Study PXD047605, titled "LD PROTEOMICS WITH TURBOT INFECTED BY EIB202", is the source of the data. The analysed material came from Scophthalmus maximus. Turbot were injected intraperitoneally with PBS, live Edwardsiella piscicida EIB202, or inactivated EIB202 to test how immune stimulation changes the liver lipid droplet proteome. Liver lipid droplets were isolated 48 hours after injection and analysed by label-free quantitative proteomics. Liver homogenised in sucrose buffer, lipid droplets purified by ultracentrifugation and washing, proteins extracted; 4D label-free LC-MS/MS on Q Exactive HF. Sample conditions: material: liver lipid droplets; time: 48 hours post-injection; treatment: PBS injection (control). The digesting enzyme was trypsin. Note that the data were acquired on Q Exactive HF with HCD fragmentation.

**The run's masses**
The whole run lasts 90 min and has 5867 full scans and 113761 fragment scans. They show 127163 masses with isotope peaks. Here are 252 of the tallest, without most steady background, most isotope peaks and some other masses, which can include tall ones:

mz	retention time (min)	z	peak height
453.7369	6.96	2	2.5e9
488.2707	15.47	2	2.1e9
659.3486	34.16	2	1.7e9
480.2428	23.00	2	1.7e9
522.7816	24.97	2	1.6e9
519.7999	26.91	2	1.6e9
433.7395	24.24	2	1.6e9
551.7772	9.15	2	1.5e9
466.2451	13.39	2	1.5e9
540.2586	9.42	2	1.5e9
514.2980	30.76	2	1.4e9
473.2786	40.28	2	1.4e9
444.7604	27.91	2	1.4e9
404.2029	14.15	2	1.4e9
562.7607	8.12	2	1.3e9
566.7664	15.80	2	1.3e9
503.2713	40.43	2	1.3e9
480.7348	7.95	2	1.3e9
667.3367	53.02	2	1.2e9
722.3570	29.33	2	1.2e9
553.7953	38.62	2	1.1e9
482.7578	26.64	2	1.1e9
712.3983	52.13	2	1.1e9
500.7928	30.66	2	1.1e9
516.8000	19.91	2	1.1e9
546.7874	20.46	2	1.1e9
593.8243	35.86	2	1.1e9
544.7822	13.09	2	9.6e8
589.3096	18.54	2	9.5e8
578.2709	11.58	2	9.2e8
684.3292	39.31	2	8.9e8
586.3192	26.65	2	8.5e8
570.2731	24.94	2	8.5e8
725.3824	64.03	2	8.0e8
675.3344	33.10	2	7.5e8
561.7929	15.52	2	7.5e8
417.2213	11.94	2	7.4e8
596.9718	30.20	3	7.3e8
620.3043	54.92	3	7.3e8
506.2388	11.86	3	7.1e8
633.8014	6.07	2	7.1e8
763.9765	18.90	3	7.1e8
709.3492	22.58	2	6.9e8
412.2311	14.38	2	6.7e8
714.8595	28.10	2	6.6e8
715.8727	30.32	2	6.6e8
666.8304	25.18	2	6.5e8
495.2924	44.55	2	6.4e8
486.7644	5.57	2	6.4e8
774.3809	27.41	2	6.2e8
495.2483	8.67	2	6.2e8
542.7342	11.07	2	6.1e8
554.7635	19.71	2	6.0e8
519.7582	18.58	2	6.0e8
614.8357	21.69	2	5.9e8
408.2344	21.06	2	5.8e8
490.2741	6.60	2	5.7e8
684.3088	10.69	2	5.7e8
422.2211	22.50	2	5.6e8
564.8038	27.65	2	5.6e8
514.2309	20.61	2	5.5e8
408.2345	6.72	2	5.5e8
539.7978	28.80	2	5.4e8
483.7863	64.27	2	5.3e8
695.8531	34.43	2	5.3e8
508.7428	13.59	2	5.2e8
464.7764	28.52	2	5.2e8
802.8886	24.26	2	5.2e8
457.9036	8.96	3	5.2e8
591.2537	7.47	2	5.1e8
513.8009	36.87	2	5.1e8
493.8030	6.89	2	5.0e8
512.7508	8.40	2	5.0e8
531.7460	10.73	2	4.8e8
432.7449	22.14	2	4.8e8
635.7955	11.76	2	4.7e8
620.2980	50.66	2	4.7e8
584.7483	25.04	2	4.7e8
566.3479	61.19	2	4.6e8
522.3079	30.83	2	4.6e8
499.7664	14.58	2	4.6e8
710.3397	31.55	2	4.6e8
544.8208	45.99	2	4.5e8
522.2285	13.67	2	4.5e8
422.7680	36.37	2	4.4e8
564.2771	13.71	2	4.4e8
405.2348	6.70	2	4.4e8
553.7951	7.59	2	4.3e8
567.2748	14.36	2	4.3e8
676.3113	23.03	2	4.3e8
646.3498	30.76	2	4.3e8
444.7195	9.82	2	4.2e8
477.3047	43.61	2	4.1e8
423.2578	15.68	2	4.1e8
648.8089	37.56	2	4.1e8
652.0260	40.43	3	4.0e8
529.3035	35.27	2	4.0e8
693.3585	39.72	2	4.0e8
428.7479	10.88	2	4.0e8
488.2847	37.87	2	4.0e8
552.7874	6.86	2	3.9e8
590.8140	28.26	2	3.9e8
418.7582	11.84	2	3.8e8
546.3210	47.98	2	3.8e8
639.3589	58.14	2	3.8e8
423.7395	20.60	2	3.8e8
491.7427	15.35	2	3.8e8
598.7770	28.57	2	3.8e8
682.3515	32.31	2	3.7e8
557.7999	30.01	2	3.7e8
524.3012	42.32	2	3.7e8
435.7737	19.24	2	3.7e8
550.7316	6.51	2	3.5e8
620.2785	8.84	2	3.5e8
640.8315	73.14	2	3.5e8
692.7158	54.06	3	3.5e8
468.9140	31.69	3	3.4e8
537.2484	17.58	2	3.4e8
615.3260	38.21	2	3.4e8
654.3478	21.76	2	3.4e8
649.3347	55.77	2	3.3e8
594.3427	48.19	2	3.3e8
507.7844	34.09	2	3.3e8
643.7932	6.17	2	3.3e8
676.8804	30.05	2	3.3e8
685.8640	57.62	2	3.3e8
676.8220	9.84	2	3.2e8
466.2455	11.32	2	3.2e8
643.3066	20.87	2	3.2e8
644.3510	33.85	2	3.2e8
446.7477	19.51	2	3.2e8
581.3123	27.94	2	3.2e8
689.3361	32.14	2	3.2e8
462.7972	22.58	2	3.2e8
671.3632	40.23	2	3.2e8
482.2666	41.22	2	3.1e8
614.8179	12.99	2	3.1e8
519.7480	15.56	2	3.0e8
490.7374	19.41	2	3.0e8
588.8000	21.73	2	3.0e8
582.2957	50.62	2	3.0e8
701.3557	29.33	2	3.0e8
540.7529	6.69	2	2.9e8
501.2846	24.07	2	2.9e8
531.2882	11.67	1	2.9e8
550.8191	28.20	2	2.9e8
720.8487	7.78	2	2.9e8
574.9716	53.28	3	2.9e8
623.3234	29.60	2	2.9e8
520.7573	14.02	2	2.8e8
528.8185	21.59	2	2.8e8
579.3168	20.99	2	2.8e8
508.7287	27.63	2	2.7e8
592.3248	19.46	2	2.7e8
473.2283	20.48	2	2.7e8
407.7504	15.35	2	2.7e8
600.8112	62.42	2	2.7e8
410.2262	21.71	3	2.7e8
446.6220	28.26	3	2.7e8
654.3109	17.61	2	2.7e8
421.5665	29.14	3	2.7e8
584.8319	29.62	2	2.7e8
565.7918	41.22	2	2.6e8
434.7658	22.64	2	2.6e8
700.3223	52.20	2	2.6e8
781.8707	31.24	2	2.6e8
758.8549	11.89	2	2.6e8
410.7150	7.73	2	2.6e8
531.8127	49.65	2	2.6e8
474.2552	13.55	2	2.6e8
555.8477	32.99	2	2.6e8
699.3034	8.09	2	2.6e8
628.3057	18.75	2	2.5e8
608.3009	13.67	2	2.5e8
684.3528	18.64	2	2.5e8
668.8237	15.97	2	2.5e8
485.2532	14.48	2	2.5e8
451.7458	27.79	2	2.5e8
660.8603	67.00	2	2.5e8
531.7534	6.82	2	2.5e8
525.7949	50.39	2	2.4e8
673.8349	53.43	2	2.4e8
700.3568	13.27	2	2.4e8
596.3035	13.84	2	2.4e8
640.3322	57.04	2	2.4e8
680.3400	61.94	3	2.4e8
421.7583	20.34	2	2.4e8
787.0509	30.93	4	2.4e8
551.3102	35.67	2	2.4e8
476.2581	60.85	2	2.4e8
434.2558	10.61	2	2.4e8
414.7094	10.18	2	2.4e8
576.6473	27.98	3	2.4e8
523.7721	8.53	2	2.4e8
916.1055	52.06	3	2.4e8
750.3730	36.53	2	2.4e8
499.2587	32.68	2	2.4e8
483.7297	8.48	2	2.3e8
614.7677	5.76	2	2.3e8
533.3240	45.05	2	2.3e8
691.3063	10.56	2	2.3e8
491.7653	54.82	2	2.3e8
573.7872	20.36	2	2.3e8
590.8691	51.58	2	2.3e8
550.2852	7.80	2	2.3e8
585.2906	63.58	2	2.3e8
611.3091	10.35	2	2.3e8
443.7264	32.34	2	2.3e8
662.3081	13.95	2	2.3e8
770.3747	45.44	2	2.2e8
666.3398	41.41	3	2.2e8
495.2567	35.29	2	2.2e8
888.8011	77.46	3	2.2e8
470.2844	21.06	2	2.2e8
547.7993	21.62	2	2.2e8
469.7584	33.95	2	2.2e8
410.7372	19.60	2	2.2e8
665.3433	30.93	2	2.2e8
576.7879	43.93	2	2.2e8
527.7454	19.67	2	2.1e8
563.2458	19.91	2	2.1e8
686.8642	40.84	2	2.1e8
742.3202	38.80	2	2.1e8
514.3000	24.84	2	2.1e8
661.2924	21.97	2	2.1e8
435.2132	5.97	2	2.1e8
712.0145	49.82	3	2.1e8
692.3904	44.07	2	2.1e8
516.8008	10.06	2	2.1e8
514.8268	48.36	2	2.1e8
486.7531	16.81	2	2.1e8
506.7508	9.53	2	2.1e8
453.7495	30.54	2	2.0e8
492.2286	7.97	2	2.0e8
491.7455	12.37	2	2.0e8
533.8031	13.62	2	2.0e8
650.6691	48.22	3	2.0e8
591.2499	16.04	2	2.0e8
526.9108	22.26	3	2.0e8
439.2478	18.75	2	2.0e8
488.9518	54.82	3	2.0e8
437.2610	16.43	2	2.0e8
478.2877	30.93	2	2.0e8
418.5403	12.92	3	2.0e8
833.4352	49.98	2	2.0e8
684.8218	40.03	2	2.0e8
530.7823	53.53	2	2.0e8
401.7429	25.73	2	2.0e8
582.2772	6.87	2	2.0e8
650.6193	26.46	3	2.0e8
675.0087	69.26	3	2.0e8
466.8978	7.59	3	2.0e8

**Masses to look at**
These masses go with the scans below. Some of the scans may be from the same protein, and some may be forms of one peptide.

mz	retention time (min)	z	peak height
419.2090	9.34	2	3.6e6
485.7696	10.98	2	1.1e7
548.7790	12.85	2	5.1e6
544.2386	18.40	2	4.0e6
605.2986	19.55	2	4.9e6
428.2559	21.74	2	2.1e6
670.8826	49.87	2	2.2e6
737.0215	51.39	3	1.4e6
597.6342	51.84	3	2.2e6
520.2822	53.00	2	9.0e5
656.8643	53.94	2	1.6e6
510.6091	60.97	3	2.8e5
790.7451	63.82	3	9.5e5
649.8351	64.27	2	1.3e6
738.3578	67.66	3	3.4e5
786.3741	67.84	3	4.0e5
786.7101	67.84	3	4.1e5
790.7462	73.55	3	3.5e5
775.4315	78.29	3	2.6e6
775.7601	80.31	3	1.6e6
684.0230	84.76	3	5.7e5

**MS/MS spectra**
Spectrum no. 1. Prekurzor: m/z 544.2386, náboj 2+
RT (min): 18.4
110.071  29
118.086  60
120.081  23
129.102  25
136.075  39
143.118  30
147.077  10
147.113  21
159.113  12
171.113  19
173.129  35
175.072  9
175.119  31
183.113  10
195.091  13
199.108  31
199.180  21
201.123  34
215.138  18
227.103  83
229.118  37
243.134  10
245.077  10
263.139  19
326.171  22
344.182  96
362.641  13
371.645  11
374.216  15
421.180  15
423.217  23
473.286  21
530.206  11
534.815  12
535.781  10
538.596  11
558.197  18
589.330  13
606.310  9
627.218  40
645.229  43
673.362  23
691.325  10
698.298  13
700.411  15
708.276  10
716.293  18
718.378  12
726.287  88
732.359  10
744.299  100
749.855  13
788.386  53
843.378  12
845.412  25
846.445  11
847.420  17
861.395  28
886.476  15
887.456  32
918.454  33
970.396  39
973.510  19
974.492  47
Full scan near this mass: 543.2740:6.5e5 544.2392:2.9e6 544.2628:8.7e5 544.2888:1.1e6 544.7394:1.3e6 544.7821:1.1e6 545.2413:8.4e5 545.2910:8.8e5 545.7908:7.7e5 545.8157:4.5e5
Assigned peaks:
744.30: b7+
344.18: y3+
726.29: b7-H2O+
118.09: y1+
645.23: b6+
627.22: b6-H2O+
970.40: b9+
229.12: y2-H2O+
110.07: Imm-H
326.17: y3-H2O+
558.20: b5+
421.18: b8++
530.21: a5+
147.08: a2+
175.07: b2+
Matches:
* SSMDHSVPEV (prob. 99%)
From: Syndecan binding protein (syntenin) 2 (sdcbp2, A0A8D3C934)
Another precursor seems to contribute: LSVDEAVAQR, 2+, precursor 544.29. Ions: y1+ 175.12, b2+ 201.12, y3+ 374.22, y4+ 473.29, y6+ 673.36, y7+ 788.39, y8+ 887.46, y9+ 974.49

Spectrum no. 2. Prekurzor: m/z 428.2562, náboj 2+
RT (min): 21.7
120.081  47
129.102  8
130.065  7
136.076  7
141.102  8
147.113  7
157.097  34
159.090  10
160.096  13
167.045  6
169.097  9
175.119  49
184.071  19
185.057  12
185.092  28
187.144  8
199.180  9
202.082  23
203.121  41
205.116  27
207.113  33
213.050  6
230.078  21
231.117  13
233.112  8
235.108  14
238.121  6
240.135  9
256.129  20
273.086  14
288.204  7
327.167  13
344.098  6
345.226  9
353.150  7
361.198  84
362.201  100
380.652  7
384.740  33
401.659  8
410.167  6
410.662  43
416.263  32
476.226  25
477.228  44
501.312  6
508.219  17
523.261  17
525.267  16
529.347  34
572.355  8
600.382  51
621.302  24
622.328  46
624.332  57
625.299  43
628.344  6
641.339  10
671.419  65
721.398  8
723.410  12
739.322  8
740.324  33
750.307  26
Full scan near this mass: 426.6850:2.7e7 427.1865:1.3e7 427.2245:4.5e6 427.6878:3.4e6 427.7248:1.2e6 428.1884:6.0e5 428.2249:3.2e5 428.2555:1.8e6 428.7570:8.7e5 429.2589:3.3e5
Assigned peaks:
671.42: y7+
600.38: y6+
175.12: y1+
529.35: y5+
157.10: a2+
384.74: y8++
416.26: y4+
185.09: b2+
256.13: b3+
327.17: b4+
345.23: y3+
240.14: int(PAA)
288.20: y2+
238.12: b3-H2O+
Matches:
* SPAALAGLR (prob. 99%)
From: Syndecan binding protein (syntenin) 2 (sdcbp2, A0A8D3C934)

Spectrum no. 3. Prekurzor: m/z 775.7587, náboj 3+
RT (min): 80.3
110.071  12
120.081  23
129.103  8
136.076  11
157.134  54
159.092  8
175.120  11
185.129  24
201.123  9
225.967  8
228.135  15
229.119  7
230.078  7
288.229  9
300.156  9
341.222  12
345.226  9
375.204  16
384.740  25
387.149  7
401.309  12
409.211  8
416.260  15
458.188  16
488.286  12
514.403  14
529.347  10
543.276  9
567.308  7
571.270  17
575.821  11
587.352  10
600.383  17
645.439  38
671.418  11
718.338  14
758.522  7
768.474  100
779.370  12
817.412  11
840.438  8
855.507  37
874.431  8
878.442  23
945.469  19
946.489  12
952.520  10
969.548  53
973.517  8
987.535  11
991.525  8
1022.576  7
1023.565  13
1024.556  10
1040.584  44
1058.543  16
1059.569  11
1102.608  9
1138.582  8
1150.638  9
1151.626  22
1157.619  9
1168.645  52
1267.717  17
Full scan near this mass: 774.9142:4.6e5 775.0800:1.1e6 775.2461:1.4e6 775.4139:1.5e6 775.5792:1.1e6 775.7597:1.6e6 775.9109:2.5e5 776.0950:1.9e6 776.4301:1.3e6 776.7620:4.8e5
Compared with scan 2, this peptide measures about 1469.76 Da heavier. Shared peaks include scan 2's y1+, y3+, y4+, y5+, y6+, y7+ and y8++.
Assigned peaks:
768.47: y8+
157.13: a2+
969.55: y10+
1168.65: y12+
1040.58: y11+
855.51: y9+
384.74: y8++
185.13: b2+
120.08: Imm-F
1151.63: y12-NH3+
945.47: b9+
1267.72: y13+
571.27: b6+
600.38: y6+
375.20: int(FVQ)
1058.54: b10+
416.26: y4+
228.14: int(VQ)
718.34: b7+
1023.57: y11-NH3+
341.22: int(VQL)
488.29: int(FVQL)
575.82: y12-H2O++
817.41: b8+
175.12: y1+
671.42: y7+
529.35: y5+
952.52: y10-NH3+
300.16: b3+
1150.64: y12-H2O+
543.28: a6+
201.12: int(ID-CO)
1157.62: b11+
345.23: y3+
229.12: int(ID)
1022.58: y11-H2O+
387.15: int(DN[+0.9840]GV)
Matches:
* AIDN[+0.9840]GVFVQLVQANSPAALAGLR (prob. 95%)
From: Syndecan binding protein (syntenin) 2 (sdcbp2, A0A8D3C934)

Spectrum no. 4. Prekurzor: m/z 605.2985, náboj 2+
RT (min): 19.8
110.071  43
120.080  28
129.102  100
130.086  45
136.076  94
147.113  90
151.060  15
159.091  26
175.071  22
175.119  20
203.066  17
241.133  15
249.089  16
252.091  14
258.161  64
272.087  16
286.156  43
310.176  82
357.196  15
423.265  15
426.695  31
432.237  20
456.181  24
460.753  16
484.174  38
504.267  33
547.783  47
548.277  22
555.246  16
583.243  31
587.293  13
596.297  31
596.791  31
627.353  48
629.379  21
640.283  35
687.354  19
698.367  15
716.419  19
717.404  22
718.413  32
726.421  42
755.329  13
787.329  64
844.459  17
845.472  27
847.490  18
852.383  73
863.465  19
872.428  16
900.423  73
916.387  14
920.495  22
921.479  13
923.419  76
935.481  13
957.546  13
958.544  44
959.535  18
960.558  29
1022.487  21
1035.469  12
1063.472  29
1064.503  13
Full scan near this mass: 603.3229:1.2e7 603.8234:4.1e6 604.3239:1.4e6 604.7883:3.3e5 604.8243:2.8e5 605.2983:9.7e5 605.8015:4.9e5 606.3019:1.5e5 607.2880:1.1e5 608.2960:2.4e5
Assigned peaks:
129.10: y1-H2O+
136.08: Imm-Y
147.11: y1+
310.18: y2+
900.42: b9+
787.33: b8+
627.35: y5+
547.78: y10++
130.09: y1-NH3+
110.07: Imm-H
726.42: y6+
484.17: b5+
504.27: y9++
596.79: precursor-NH3++
596.30: precursor-H2O++
583.24: b6+
1063.47: b10+
120.08: Imm-F
456.18: a5+
920.50: y8+
175.07: a2+
432.24: y7++
863.47: y7+
203.07: b2+
460.75: y8++
872.43: a9+
272.09: b3-H2O+
555.25: a6+
423.27: y3+
Matches:
* DSSGHVGFIYK (prob. 99%)
From: Syndecan binding protein (syntenin) 2 (sdcbp2, A0A8D3C934)

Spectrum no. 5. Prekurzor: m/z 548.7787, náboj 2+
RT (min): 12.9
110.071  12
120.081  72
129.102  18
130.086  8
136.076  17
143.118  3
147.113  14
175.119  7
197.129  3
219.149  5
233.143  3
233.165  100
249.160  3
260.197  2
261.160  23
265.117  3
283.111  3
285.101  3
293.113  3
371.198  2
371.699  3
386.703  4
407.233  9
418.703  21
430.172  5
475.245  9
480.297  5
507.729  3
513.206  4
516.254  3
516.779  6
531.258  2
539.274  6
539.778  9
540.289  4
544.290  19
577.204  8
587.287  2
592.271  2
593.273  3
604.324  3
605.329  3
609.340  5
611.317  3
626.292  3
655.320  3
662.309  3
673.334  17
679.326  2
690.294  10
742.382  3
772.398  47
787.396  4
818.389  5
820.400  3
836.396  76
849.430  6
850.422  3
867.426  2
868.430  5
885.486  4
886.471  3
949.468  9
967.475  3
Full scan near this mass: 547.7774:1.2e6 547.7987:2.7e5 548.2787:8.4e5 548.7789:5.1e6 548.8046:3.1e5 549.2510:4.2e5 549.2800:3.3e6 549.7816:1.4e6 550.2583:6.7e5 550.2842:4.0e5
Assigned peaks:
233.17: a2+
836.40: y6+
120.08: Imm-F
772.40: y6-CH4SO+
261.16: b2+
418.70: y6++
544.29: y4+
129.10: y1-H2O+
136.08: Imm-Y
673.33: y5+
147.11: y1+
110.07: Imm-H
539.78: precursor-H2O++
475.25: y7++
407.23: y3+
577.20: int(YEHM[+15.9949])
130.09: y1-NH3+
516.78: precursor-CH4SO++
609.34: y5-CH4SO+
430.17: int(YEH)
818.39: y6-H2O+
885.49: y7-CH4SO+
386.70: y6-CH4SO++
285.10: int(HM[+15.9949])
293.11: int(YE)
655.32: y5-H2O+
265.12: int(YE-CO)
260.20: y2+
Matches:
* FIYEHM[+15.9949]IK (prob. 99%)
From: Syndecan binding protein (syntenin) 2 (sdcbp2, A0A8D3C934)

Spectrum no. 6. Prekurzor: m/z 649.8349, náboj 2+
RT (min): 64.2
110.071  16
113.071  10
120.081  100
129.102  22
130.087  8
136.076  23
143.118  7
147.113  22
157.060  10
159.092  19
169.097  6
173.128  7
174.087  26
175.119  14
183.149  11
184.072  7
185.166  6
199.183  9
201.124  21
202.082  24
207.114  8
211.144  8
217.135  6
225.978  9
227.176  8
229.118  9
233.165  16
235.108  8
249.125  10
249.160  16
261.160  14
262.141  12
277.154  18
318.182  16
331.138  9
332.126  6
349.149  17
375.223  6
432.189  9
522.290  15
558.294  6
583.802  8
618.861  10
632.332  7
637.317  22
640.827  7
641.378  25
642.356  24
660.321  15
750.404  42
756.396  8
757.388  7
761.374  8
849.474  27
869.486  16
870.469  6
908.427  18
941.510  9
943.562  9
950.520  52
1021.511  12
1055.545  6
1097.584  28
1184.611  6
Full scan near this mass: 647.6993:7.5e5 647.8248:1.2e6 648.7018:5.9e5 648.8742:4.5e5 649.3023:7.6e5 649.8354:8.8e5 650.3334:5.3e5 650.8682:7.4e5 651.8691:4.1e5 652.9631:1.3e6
Assigned peaks:
120.08: Imm-F
950.52: y8+
750.40: y6+
1097.58: y9+
849.47: y7+
174.09: a2+
202.08: b2+
637.32: y5+
129.10: y1-H2O+
147.11: y1+
201.12: int(TV)
349.15: b3+
233.17: int(FI-CO)
522.29: y4+
261.16: int(FI)
262.14: y2+
229.12: int(ID)
432.19: b4-H2O+
331.14: b3-H2O+
235.11: int(SF)
207.11: int(SF-CO)
583.80: y10-H2O++
130.09: y1-NH3+
173.13: int(TV-CO)
184.07: b2-H2O+
640.83: precursor-H2O++
1184.61: y10+
375.22: y3+
332.13: b3-NH3+
Matches:
* NSFTVIDFIDK (prob. 99%)
From: non-chaperonin molecular chaperone ATPase (SMAX5B_019141, A0A2U9C5I1)

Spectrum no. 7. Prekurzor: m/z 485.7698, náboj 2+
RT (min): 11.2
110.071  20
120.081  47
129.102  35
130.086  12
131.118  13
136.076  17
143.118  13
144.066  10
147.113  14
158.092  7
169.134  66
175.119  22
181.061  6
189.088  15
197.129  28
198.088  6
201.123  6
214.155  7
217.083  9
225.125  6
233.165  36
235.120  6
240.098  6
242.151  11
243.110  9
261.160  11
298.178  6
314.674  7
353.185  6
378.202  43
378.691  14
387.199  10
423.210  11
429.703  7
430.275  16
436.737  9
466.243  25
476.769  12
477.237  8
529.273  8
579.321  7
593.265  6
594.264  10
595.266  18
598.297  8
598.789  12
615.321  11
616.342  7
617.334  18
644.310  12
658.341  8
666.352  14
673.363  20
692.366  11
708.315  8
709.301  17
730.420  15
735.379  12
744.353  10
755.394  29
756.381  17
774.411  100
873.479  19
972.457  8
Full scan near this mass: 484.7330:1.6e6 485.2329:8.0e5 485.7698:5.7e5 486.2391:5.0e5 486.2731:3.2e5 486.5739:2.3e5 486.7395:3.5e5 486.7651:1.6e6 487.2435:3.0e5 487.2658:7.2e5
Assigned peaks:
774.41: y8+
169.13: a2+
197.13: b2+
175.12: y1+
673.36: y7+
873.48: y9+
430.28: y4+
476.77: precursor-H2O++
158.09: y1-NH3+
616.34: y6+
298.18: b3+
Matches:
* PVTGADVGVR (prob. 99%)
From: Syndecan binding protein (syntenin) 2 (sdcbp2, A0A8D3C934)

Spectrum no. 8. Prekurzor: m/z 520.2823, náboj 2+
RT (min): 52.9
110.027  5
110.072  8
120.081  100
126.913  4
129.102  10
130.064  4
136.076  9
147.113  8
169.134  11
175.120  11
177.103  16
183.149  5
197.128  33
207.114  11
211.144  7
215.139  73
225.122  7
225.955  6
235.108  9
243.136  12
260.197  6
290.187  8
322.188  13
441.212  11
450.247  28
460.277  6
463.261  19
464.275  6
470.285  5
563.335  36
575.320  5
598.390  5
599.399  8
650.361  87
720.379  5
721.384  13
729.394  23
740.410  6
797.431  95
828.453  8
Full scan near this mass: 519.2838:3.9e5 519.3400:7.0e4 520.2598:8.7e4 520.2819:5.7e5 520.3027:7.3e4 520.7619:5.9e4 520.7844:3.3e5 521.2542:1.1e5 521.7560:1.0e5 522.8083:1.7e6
Assigned peaks:
120.08: Imm-F
797.43: y6+
650.36: y5+
215.14: a2+
563.34: y4+
450.25: y3+
322.19: y2+
243.14: b2+
175.12: y1+
207.11: int(FS-CO)
235.11: int(FS)
225.12: b2-H2O+
Matches:
* EIFSLQFR (prob. 98%)
From: non-chaperonin molecular chaperone ATPase (SMAX5B_019141, A0A2U9C5I1)

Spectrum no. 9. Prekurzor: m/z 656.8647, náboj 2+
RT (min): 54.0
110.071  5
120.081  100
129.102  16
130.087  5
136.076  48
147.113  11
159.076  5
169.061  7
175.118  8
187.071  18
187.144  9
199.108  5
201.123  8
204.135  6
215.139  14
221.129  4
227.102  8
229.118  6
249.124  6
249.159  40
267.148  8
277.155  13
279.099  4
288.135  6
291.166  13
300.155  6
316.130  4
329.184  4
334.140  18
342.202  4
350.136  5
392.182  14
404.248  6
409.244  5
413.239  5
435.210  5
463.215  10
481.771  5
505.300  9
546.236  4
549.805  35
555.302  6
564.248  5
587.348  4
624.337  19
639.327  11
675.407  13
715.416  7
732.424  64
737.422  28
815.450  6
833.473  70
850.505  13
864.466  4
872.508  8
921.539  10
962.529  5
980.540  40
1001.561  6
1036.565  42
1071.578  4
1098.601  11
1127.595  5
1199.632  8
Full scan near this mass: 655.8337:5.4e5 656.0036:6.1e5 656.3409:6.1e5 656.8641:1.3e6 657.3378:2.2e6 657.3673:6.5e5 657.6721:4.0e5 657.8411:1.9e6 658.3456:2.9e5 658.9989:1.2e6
Assigned peaks:
833.47: y7-NH3+
136.08: Imm-Y
1036.57: y9+
249.16: a2+
737.42: y6+
624.34: y5+
129.10: y1-H2O+
392.18: b3+
850.51: y7+
277.16: b2+
147.11: y1+
921.54: y8+
463.22: b4+
1199.63: y10+
300.16: int(DAI)
130.09: y1-NH3+
350.14: int(YDA)
409.24: y3+
413.24: int(DAIL)
329.18: int(LSQ)
Matches:
* LYDAILSQYVK (prob. 99%)
From: Tetratricopeptide repeat protein 38 (ttc38, A0A8D3DP14)

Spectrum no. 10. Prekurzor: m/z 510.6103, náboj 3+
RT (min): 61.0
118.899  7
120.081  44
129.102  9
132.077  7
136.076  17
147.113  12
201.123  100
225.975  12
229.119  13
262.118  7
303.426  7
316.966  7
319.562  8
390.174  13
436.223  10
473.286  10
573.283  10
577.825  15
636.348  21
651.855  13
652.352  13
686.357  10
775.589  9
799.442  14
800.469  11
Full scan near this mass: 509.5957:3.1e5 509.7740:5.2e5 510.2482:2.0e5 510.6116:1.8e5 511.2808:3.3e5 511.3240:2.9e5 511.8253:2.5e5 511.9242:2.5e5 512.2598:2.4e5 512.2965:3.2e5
Assigned peaks:
201.12: a2+
120.08: Imm-F
577.83: y10++
799.44: y7+
229.12: b2+
147.11: y1+
573.28: y5+
686.36: y6+
436.22: y4+
129.10: y1-H2O+
262.12: int(FN)
Matches:
* DIFNQLLIHAAM[+15.9949]K (prob. 99%)
From: Tetratricopeptide repeat protein 38 (ttc38, A0A8D3DP14)

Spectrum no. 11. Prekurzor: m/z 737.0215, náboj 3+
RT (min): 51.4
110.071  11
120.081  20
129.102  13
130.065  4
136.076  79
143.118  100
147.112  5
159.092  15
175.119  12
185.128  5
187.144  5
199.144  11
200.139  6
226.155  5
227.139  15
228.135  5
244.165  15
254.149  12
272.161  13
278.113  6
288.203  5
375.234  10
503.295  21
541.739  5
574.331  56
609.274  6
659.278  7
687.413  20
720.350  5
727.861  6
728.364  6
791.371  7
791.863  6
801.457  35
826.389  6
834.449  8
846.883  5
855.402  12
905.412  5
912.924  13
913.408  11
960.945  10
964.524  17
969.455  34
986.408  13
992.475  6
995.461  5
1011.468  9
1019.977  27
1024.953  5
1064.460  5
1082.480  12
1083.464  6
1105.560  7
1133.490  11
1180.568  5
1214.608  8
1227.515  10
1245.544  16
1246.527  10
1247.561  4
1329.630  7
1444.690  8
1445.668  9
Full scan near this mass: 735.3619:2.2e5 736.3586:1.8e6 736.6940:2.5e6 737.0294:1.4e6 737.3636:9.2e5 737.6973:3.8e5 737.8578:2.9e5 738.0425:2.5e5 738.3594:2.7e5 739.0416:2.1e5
Assigned peaks: none made
Matches: not identified

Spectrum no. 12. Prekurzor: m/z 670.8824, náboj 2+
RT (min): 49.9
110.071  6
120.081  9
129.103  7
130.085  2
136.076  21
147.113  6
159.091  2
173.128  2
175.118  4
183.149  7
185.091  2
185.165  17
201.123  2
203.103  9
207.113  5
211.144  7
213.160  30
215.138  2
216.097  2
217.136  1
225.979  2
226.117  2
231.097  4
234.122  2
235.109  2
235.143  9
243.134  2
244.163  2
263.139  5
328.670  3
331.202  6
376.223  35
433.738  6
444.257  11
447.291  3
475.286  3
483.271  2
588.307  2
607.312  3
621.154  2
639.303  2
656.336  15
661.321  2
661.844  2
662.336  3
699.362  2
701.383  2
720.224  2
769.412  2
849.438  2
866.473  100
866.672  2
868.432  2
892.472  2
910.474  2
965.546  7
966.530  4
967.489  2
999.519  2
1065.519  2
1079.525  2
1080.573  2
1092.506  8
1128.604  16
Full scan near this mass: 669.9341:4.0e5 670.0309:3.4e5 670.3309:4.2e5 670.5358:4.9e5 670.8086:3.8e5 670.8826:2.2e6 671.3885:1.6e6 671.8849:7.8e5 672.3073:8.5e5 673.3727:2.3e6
Assigned peaks:
866.47: y8+
376.22: b3+
213.16: b2+
136.08: Imm-Y
185.17: a2+
1128.60: y10+
656.34: y6+
444.26: y4+
235.14: int(VY-CO)
183.15: int(PL-CO)
965.55: y9+
211.14: int(PL)
433.74: y8++
263.14: int(VY)
175.12: y1+
328.67: y6++
475.29: b4+
483.27: y9++
849.44: y8-NH3+
769.41: y7+
639.30: y6-NH3+
Matches:
* IVYVPLPDAPTR (prob. 99%)
From: non-chaperonin molecular chaperone ATPase (SMAX5B_019141, A0A2U9C5I1)

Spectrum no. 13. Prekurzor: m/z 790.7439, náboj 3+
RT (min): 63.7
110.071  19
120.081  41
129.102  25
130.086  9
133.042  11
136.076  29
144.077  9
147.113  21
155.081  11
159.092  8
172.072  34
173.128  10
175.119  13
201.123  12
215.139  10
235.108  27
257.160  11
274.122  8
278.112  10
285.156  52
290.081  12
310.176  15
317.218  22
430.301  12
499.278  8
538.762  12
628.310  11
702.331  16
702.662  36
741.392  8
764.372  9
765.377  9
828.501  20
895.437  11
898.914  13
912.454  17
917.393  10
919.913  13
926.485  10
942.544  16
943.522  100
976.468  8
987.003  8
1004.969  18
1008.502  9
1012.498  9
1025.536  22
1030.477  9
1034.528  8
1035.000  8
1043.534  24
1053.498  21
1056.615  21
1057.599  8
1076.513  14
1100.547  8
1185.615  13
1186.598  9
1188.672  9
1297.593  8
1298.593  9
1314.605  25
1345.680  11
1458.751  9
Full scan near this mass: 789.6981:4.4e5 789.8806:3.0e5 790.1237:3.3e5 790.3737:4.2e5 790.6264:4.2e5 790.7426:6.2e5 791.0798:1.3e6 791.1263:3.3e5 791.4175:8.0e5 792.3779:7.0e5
Assigned peaks:
943.52: y9+
285.16: b3+
120.08: Imm-F
172.07: b2+
1314.61: b11+
129.10: y1-H2O+
1043.53: y18++
317.22: y3+
1025.54: b9+
147.11: y1+
1056.62: y10+
828.50: y8+
110.07: Imm-H
912.45: b8+
1185.62: precursor++
290.08: int(C[+57.0215]E)
430.30: y4+
257.16: a3+
895.44: b8-NH3+
133.04: Imm-C(cam)
1345.68: y12+
926.49: y9-NH3+
215.14: int(LT)
1458.75: y13+
765.38: b7+
1298.59: b11-NH3+ isotope
144.08: a2+
1008.50: b9-NH3+
130.09: y1-NH3+
1297.59: b11-NH3+
1034.53: y18-H2O++
499.28: b5+
987.00: y17++
274.12: int(IC[+57.0215])
Matches:
* NGLLTEHFIC[+57.0215]EIN[+0.9840]GQNVIGLK (prob. 95%)
From: Syndecan binding protein (syntenin) 2 (sdcbp2, A0A8D3C934)

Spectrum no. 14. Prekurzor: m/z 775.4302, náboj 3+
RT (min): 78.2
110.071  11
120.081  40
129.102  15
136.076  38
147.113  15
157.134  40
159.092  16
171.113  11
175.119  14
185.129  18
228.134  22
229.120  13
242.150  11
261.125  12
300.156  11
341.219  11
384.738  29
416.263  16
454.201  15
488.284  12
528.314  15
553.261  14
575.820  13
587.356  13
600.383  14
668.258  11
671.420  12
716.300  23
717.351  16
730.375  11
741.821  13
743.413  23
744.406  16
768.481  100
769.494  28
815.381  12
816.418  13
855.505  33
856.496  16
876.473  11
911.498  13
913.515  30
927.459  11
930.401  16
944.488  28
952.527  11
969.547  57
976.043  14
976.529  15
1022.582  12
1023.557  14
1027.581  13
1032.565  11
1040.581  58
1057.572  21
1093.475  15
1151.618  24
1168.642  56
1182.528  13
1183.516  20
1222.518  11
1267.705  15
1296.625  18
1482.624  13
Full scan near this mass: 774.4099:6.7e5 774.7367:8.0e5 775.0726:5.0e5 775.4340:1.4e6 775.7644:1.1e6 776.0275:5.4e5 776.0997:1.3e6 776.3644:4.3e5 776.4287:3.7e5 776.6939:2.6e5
Relative to scan 3, the neutral mass is about 0.99 Da lighter. Recurring here: scan 3's y7+, y8+, y8++, y9+, y10+, y11+, y12+ and y13+. Shifted by that mass: that scan's b7+ to 717.35, b8+ to 816.42, b9+ to 944.49, b10+ to 1057.57.
Assigned peaks:
768.48: y8+
1040.58: y11+
969.55: y10+
1168.64: y12+
120.08: Imm-F
157.13: a2+
855.51: y9+
384.74: y8++
944.49: b9+
1151.62: y12-NH3+
228.13: int(VQ)
1057.57: b10+
185.13: b2+
416.26: y4+
717.35: b7+
454.20: b5-NH3+
1267.71: y13+
553.26: b6-NH3+
1023.56: y11-NH3+
600.38: y6+
175.12: y1+
575.82: y12-H2O++
229.12: int(ID)
816.42: b8+
671.42: y7+
1022.58: y11-H2O+
488.28: int(FVQL)
242.15: int(QL)
341.22: int(VQL)
952.53: y10-NH3+
300.16: b3+
927.46: b9-NH3+
171.11: int(GL)
Matches:
* AIDNGVFVQLVQANSPAALAGLR (prob. 99%)
From: Syndecan binding protein (syntenin) 2 (sdcbp2, A0A8D3C934)

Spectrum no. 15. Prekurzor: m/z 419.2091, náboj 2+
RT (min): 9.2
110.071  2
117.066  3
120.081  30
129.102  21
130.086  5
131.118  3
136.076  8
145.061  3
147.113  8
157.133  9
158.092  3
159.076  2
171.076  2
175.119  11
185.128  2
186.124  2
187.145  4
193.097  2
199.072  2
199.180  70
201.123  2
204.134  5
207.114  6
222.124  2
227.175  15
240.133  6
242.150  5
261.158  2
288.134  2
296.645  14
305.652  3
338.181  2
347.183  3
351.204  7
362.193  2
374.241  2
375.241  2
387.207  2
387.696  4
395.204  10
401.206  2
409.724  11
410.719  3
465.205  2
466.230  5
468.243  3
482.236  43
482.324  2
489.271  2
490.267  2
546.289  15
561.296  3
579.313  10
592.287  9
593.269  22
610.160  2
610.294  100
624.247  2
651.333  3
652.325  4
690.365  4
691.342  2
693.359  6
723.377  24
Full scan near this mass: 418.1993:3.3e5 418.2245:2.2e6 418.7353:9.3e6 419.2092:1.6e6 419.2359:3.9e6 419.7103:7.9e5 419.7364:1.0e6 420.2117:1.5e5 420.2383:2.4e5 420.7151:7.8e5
Assigned peaks: none made
Matches: no peptide assigned

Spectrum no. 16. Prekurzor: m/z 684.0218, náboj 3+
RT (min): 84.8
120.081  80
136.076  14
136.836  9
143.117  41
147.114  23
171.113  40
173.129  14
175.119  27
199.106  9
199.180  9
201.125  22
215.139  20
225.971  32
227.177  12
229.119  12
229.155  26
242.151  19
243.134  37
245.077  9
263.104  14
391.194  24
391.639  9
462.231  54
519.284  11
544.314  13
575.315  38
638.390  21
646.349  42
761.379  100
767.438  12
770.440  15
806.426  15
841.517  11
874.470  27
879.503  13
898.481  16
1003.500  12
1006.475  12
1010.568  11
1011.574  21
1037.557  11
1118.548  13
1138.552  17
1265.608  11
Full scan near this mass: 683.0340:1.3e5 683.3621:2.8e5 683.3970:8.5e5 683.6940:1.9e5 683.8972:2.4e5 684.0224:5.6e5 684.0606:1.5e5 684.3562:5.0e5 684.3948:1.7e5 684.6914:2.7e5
Assigned peaks:
761.38: y7+
120.08: Imm-F
462.23: y4+
646.35: y6+
143.12: a2+
171.11: b2+
575.32: y5+
243.13: int(EI)
874.47: y8+
175.12: y1+
391.19: y3+
201.13: int(SI)
638.39: b7+
215.14: int(EI-CO)
242.15: b3+
173.13: int(SI-CO)
263.10: int(FD)
544.31: int(PSIVF)
1118.55: y10+
229.12: int(ID)
767.44: b8-H2O+
1003.50: y9+
1265.61: y11+
245.08: int(DE)
Matches:
* AVAPSIVFFDEIDALASER (prob. 99%)
From: non-chaperonin molecular chaperone ATPase (SMAX5B_019141, A0A2U9C5I1)

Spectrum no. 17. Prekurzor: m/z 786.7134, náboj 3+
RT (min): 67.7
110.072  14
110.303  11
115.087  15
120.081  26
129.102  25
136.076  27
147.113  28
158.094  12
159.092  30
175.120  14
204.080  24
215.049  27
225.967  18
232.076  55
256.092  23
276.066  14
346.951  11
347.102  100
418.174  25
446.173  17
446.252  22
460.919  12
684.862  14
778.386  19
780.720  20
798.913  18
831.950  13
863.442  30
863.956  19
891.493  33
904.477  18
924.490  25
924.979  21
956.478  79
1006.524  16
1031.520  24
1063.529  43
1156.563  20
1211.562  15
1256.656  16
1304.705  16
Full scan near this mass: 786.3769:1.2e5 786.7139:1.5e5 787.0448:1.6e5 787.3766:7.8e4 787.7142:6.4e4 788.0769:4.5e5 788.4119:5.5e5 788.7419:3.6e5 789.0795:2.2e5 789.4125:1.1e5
Assigned peaks:
347.10: b3+
956.48: y16++
232.08: b2+
1063.53: y18++
159.09: Imm-W
863.44: y15++
147.11: y1+
129.10: y1-H2O+
418.17: a4+
204.08: a2+
1156.56: y10+
798.91: y14++
904.48: y8+
446.17: b4+
684.86: y12++
110.07: Imm-H
276.07: int(C[+57.0215]D)
Matches:
* AC[+57.0215]DVWEDILVDHPTDM[+15.9949]LALK isolated at M+1 (prob. 85%)
From: Tetratricopeptide repeat protein 38 (ttc38, A0A8D3DP14)

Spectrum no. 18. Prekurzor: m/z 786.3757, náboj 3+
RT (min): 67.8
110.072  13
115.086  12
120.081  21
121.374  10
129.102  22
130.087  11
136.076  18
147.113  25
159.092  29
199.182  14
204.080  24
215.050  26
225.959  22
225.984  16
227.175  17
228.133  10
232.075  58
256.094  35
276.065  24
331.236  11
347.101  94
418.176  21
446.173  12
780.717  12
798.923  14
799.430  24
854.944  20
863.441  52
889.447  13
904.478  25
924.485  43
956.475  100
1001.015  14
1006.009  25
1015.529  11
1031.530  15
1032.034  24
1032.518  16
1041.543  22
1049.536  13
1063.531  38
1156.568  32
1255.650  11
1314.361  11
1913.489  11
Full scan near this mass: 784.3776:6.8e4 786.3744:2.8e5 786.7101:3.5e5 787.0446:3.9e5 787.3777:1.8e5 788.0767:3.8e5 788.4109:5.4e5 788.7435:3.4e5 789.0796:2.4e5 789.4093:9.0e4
Assigned peaks:
956.48: y16++
347.10: b3+
232.08: b2+
863.44: y15++
924.49: y16-CH4SO++
1063.53: y18++
1156.57: y10+
159.09: Imm-W
1006.01: y17++
147.11: y1+
904.48: y8+
204.08: a2+
1032.03: y18-CH4SO++ isotope
276.07: int(C[+57.0215]D)
799.43: y14++ isotope
1041.54: y9+
129.10: y1-H2O+
418.18: a4+
227.18: int(IL)
1031.53: y18-CH4SO++
798.92: y14++
199.18: int(IL-CO)
110.07: Imm-H
446.17: b4+
1255.65: y11+
130.09: y1-NH3+
331.24: y3+
Matches:
* AC[+57.0215]DVWEDILVDHPTDM[+15.9949]LALK (prob. 99%)
From: Tetratricopeptide repeat protein 38 (ttc38, A0A8D3DP14)

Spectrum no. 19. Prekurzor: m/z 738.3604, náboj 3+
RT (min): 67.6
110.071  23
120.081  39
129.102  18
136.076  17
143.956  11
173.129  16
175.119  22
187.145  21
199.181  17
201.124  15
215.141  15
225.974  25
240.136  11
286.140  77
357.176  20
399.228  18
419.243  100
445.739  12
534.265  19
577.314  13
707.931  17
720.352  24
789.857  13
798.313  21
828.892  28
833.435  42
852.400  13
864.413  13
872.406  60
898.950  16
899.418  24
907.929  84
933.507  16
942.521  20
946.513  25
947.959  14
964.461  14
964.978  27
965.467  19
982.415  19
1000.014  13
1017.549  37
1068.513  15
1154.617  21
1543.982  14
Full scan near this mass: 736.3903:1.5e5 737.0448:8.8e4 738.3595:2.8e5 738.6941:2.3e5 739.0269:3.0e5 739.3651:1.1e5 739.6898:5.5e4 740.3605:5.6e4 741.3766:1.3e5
Assigned peaks:
419.24: y3+
907.93: y16++
286.14: b3+
872.41: y15++
833.44: y6+
120.08: Imm-F
1017.55: y8+
828.89: y14++
946.51: y7+
899.42: y16-NH3++
720.35: y5+
110.07: Imm-H
175.12: y1+
1154.62: y9+
534.27: y4+
399.23: b4+
964.46: y17++
Matches:
* GDLLASGSDDQHAIIWDPFR (prob. 99%)
From: WD and tetratricopeptide repeats protein 1 (F2P81_001771, A0A6A4TT50)

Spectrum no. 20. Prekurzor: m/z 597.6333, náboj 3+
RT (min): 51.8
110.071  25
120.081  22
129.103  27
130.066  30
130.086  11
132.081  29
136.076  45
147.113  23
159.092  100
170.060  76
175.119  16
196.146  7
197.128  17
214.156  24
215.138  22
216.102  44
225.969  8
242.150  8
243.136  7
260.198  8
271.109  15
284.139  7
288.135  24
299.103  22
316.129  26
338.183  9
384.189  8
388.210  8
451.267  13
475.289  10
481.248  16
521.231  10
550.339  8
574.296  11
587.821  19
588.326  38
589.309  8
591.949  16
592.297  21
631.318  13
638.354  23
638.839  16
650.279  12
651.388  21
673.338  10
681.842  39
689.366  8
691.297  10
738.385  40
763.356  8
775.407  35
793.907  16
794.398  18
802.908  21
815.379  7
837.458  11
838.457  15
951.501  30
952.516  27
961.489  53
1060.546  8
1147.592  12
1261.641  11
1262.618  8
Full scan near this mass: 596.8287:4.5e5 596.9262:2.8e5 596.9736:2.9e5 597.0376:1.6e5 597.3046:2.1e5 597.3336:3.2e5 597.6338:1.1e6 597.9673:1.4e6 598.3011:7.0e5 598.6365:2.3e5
Assigned peaks:
159.09: Imm-W
961.49: y7+
136.08: Imm-Y
738.39: y12++
681.84: y11++
775.41: y6+
129.10: y1-H2O+
316.13: b2+
110.07: Imm-H
288.14: a2+
147.11: y1+
638.35: y5+
215.14: int(LT)
802.91: y13++
794.40: y13-NH3++
197.13: int(LT-H2O)
591.95: precursor-NH3+++
793.91: y13-H2O++
481.25: y7++
631.32: y10++
1147.59: y9+
1261.64: y10+
574.30: y9++
130.09: y1-NH3+
475.29: y4+
673.34: y11-NH3++
388.21: y6++
260.20: y2+
1060.55: y8+
243.14: int(EL)
Matches:
* WELTNSVWHYTNLK (prob. 99%)
From: Epithelial membrane protein 1 (emp1, A0A2U9BNQ4)
Another precursor seems to contribute: QINWTVLYR, 2+, precursor 596.83. Ions: y1+ 175.12, b2+ 242.15, y2+ 338.18, y3+ 451.27, y4+ 550.34, y6+ 837.46, y7+ 951.50

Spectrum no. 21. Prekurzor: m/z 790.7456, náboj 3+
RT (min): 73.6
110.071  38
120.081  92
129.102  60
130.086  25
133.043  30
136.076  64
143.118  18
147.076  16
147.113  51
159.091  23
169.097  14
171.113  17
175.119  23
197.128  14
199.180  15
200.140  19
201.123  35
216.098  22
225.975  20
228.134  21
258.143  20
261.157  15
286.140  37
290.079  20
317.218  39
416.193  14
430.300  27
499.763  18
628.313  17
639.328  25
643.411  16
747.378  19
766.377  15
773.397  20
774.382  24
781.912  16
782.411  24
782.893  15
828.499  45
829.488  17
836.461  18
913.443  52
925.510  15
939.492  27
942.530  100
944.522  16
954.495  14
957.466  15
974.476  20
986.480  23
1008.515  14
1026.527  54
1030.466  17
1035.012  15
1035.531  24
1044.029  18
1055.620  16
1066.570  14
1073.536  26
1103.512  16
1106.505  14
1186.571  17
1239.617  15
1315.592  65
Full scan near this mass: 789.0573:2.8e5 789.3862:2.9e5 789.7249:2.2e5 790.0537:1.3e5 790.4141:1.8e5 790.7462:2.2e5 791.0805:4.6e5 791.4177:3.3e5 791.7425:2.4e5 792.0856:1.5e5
The same precursor as scan 13, but 10 min later. A modification may sit on another residue here, which would move the fragments between the two sites. Recurring here: that scan's y1+, y3+, y4+ and y8+.
Assigned peaks:
942.53: y9+
120.08: Imm-F
1315.59: b11+
129.10: y1-H2O+
1026.53: b9+
913.44: b8+
147.11: y1+
828.50: y8+
317.22: y3+
110.07: Imm-H
286.14: b3+
133.04: Imm-C(cam)
430.30: y4+
130.09: y1-NH3+
228.13: int(IN)
258.14: a3+
290.08: int(C[+57.0215]E)
200.14: int(IN-CO)
143.12: int(GL-CO)
171.11: int(GL)
1186.57: b10+
643.41: y6+
1055.62: y10+
261.16: int(FI)
766.38: b7+
925.51: y9-NH3+
1008.52: b9-H2O+
Matches:
* N[+0.9840]GLLTEHFIC[+57.0215]EINGQNVIGLK (prob. 98%)
From: Syndecan binding protein (syntenin) 2 (sdcbp2, A0A8D3C934)

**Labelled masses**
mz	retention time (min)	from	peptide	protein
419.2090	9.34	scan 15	unknown	-
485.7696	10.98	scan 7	PVTGADVGVR	sdcbp2
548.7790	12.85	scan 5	FIYEHM[+15.9949]IK	sdcbp2
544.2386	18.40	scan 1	SSMDHSVPEV	sdcbp2
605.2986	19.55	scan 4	DSSGHVGFIYK	sdcbp2
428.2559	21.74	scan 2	SPAALAGLR	sdcbp2
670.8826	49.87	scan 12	IVYVPLPDAPTR	non-chaperonin molecular chaperone ATPase (A0A2U9C5I1)
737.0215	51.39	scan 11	unknown	-
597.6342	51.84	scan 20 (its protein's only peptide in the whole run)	WELTNSVWHYTNLK	emp1 (rests on one peptide)
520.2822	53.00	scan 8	EIFSLQFR	non-chaperonin molecular chaperone ATPase (A0A2U9C5I1)
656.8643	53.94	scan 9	LYDAILSQYVK	ttc38
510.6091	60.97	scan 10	DIFNQLLIHAAM[+15.9949]K	ttc38
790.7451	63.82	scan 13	NGLLTEHFIC[+57.0215]EIN[+0.9840]GQNVIGLK	sdcbp2
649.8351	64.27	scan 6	NSFTVIDFIDK	non-chaperonin molecular chaperone ATPase (A0A2U9C5I1)
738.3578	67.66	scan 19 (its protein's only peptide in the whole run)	GDLLASGSDDQHAIIWDPFR	WD and tetratricopeptide repeats protein 1 (A0A6A4TT50) (rests on one peptide)
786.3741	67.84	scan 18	AC[+57.0215]DVWEDILVDHPTDM[+15.9949]LALK	ttc38
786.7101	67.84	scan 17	AC[+57.0215]DVWEDILVDHPTDM[+15.9949]LALK isolated at M+1	ttc38
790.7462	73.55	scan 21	N[+0.9840]GLLTEHFIC[+57.0215]EINGQNVIGLK	sdcbp2
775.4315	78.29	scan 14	AIDNGVFVQLVQANSPAALAGLR	sdcbp2
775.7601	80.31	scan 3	AIDN[+0.9840]GVFVQLVQANSPAALAGLR	sdcbp2
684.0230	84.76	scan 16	AVAPSIVFFDEIDALASER	non-chaperonin molecular chaperone ATPase (A0A2U9C5I1)

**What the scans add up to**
- Scans 1, 2, 3, 4, 5, 7, 13, 14 and 21: 7 peptides of Syndecan binding protein (syntenin) 2 (sdcbp2, A0A8D3C934). These scans cover residues 101-110, 137-159, 210-220, 236-256, 279-286 and 295-304 of its 304 residues.
- Scans 6, 8, 12 and 16: 4 peptides of non-chaperonin molecular chaperone ATPase (SMAX5B_019141, A0A2U9C5I1). These scans cover residues 47-57, 729-747, 802-813 and 815-822 of its 906 residues.
- Scans 9, 10, 17 and 18: 3 peptides of Tetratricopeptide repeat protein 38 (ttc38, A0A8D3DP14). These scans cover residues 29-39, 126-145 and 415-427 of its 466 residues.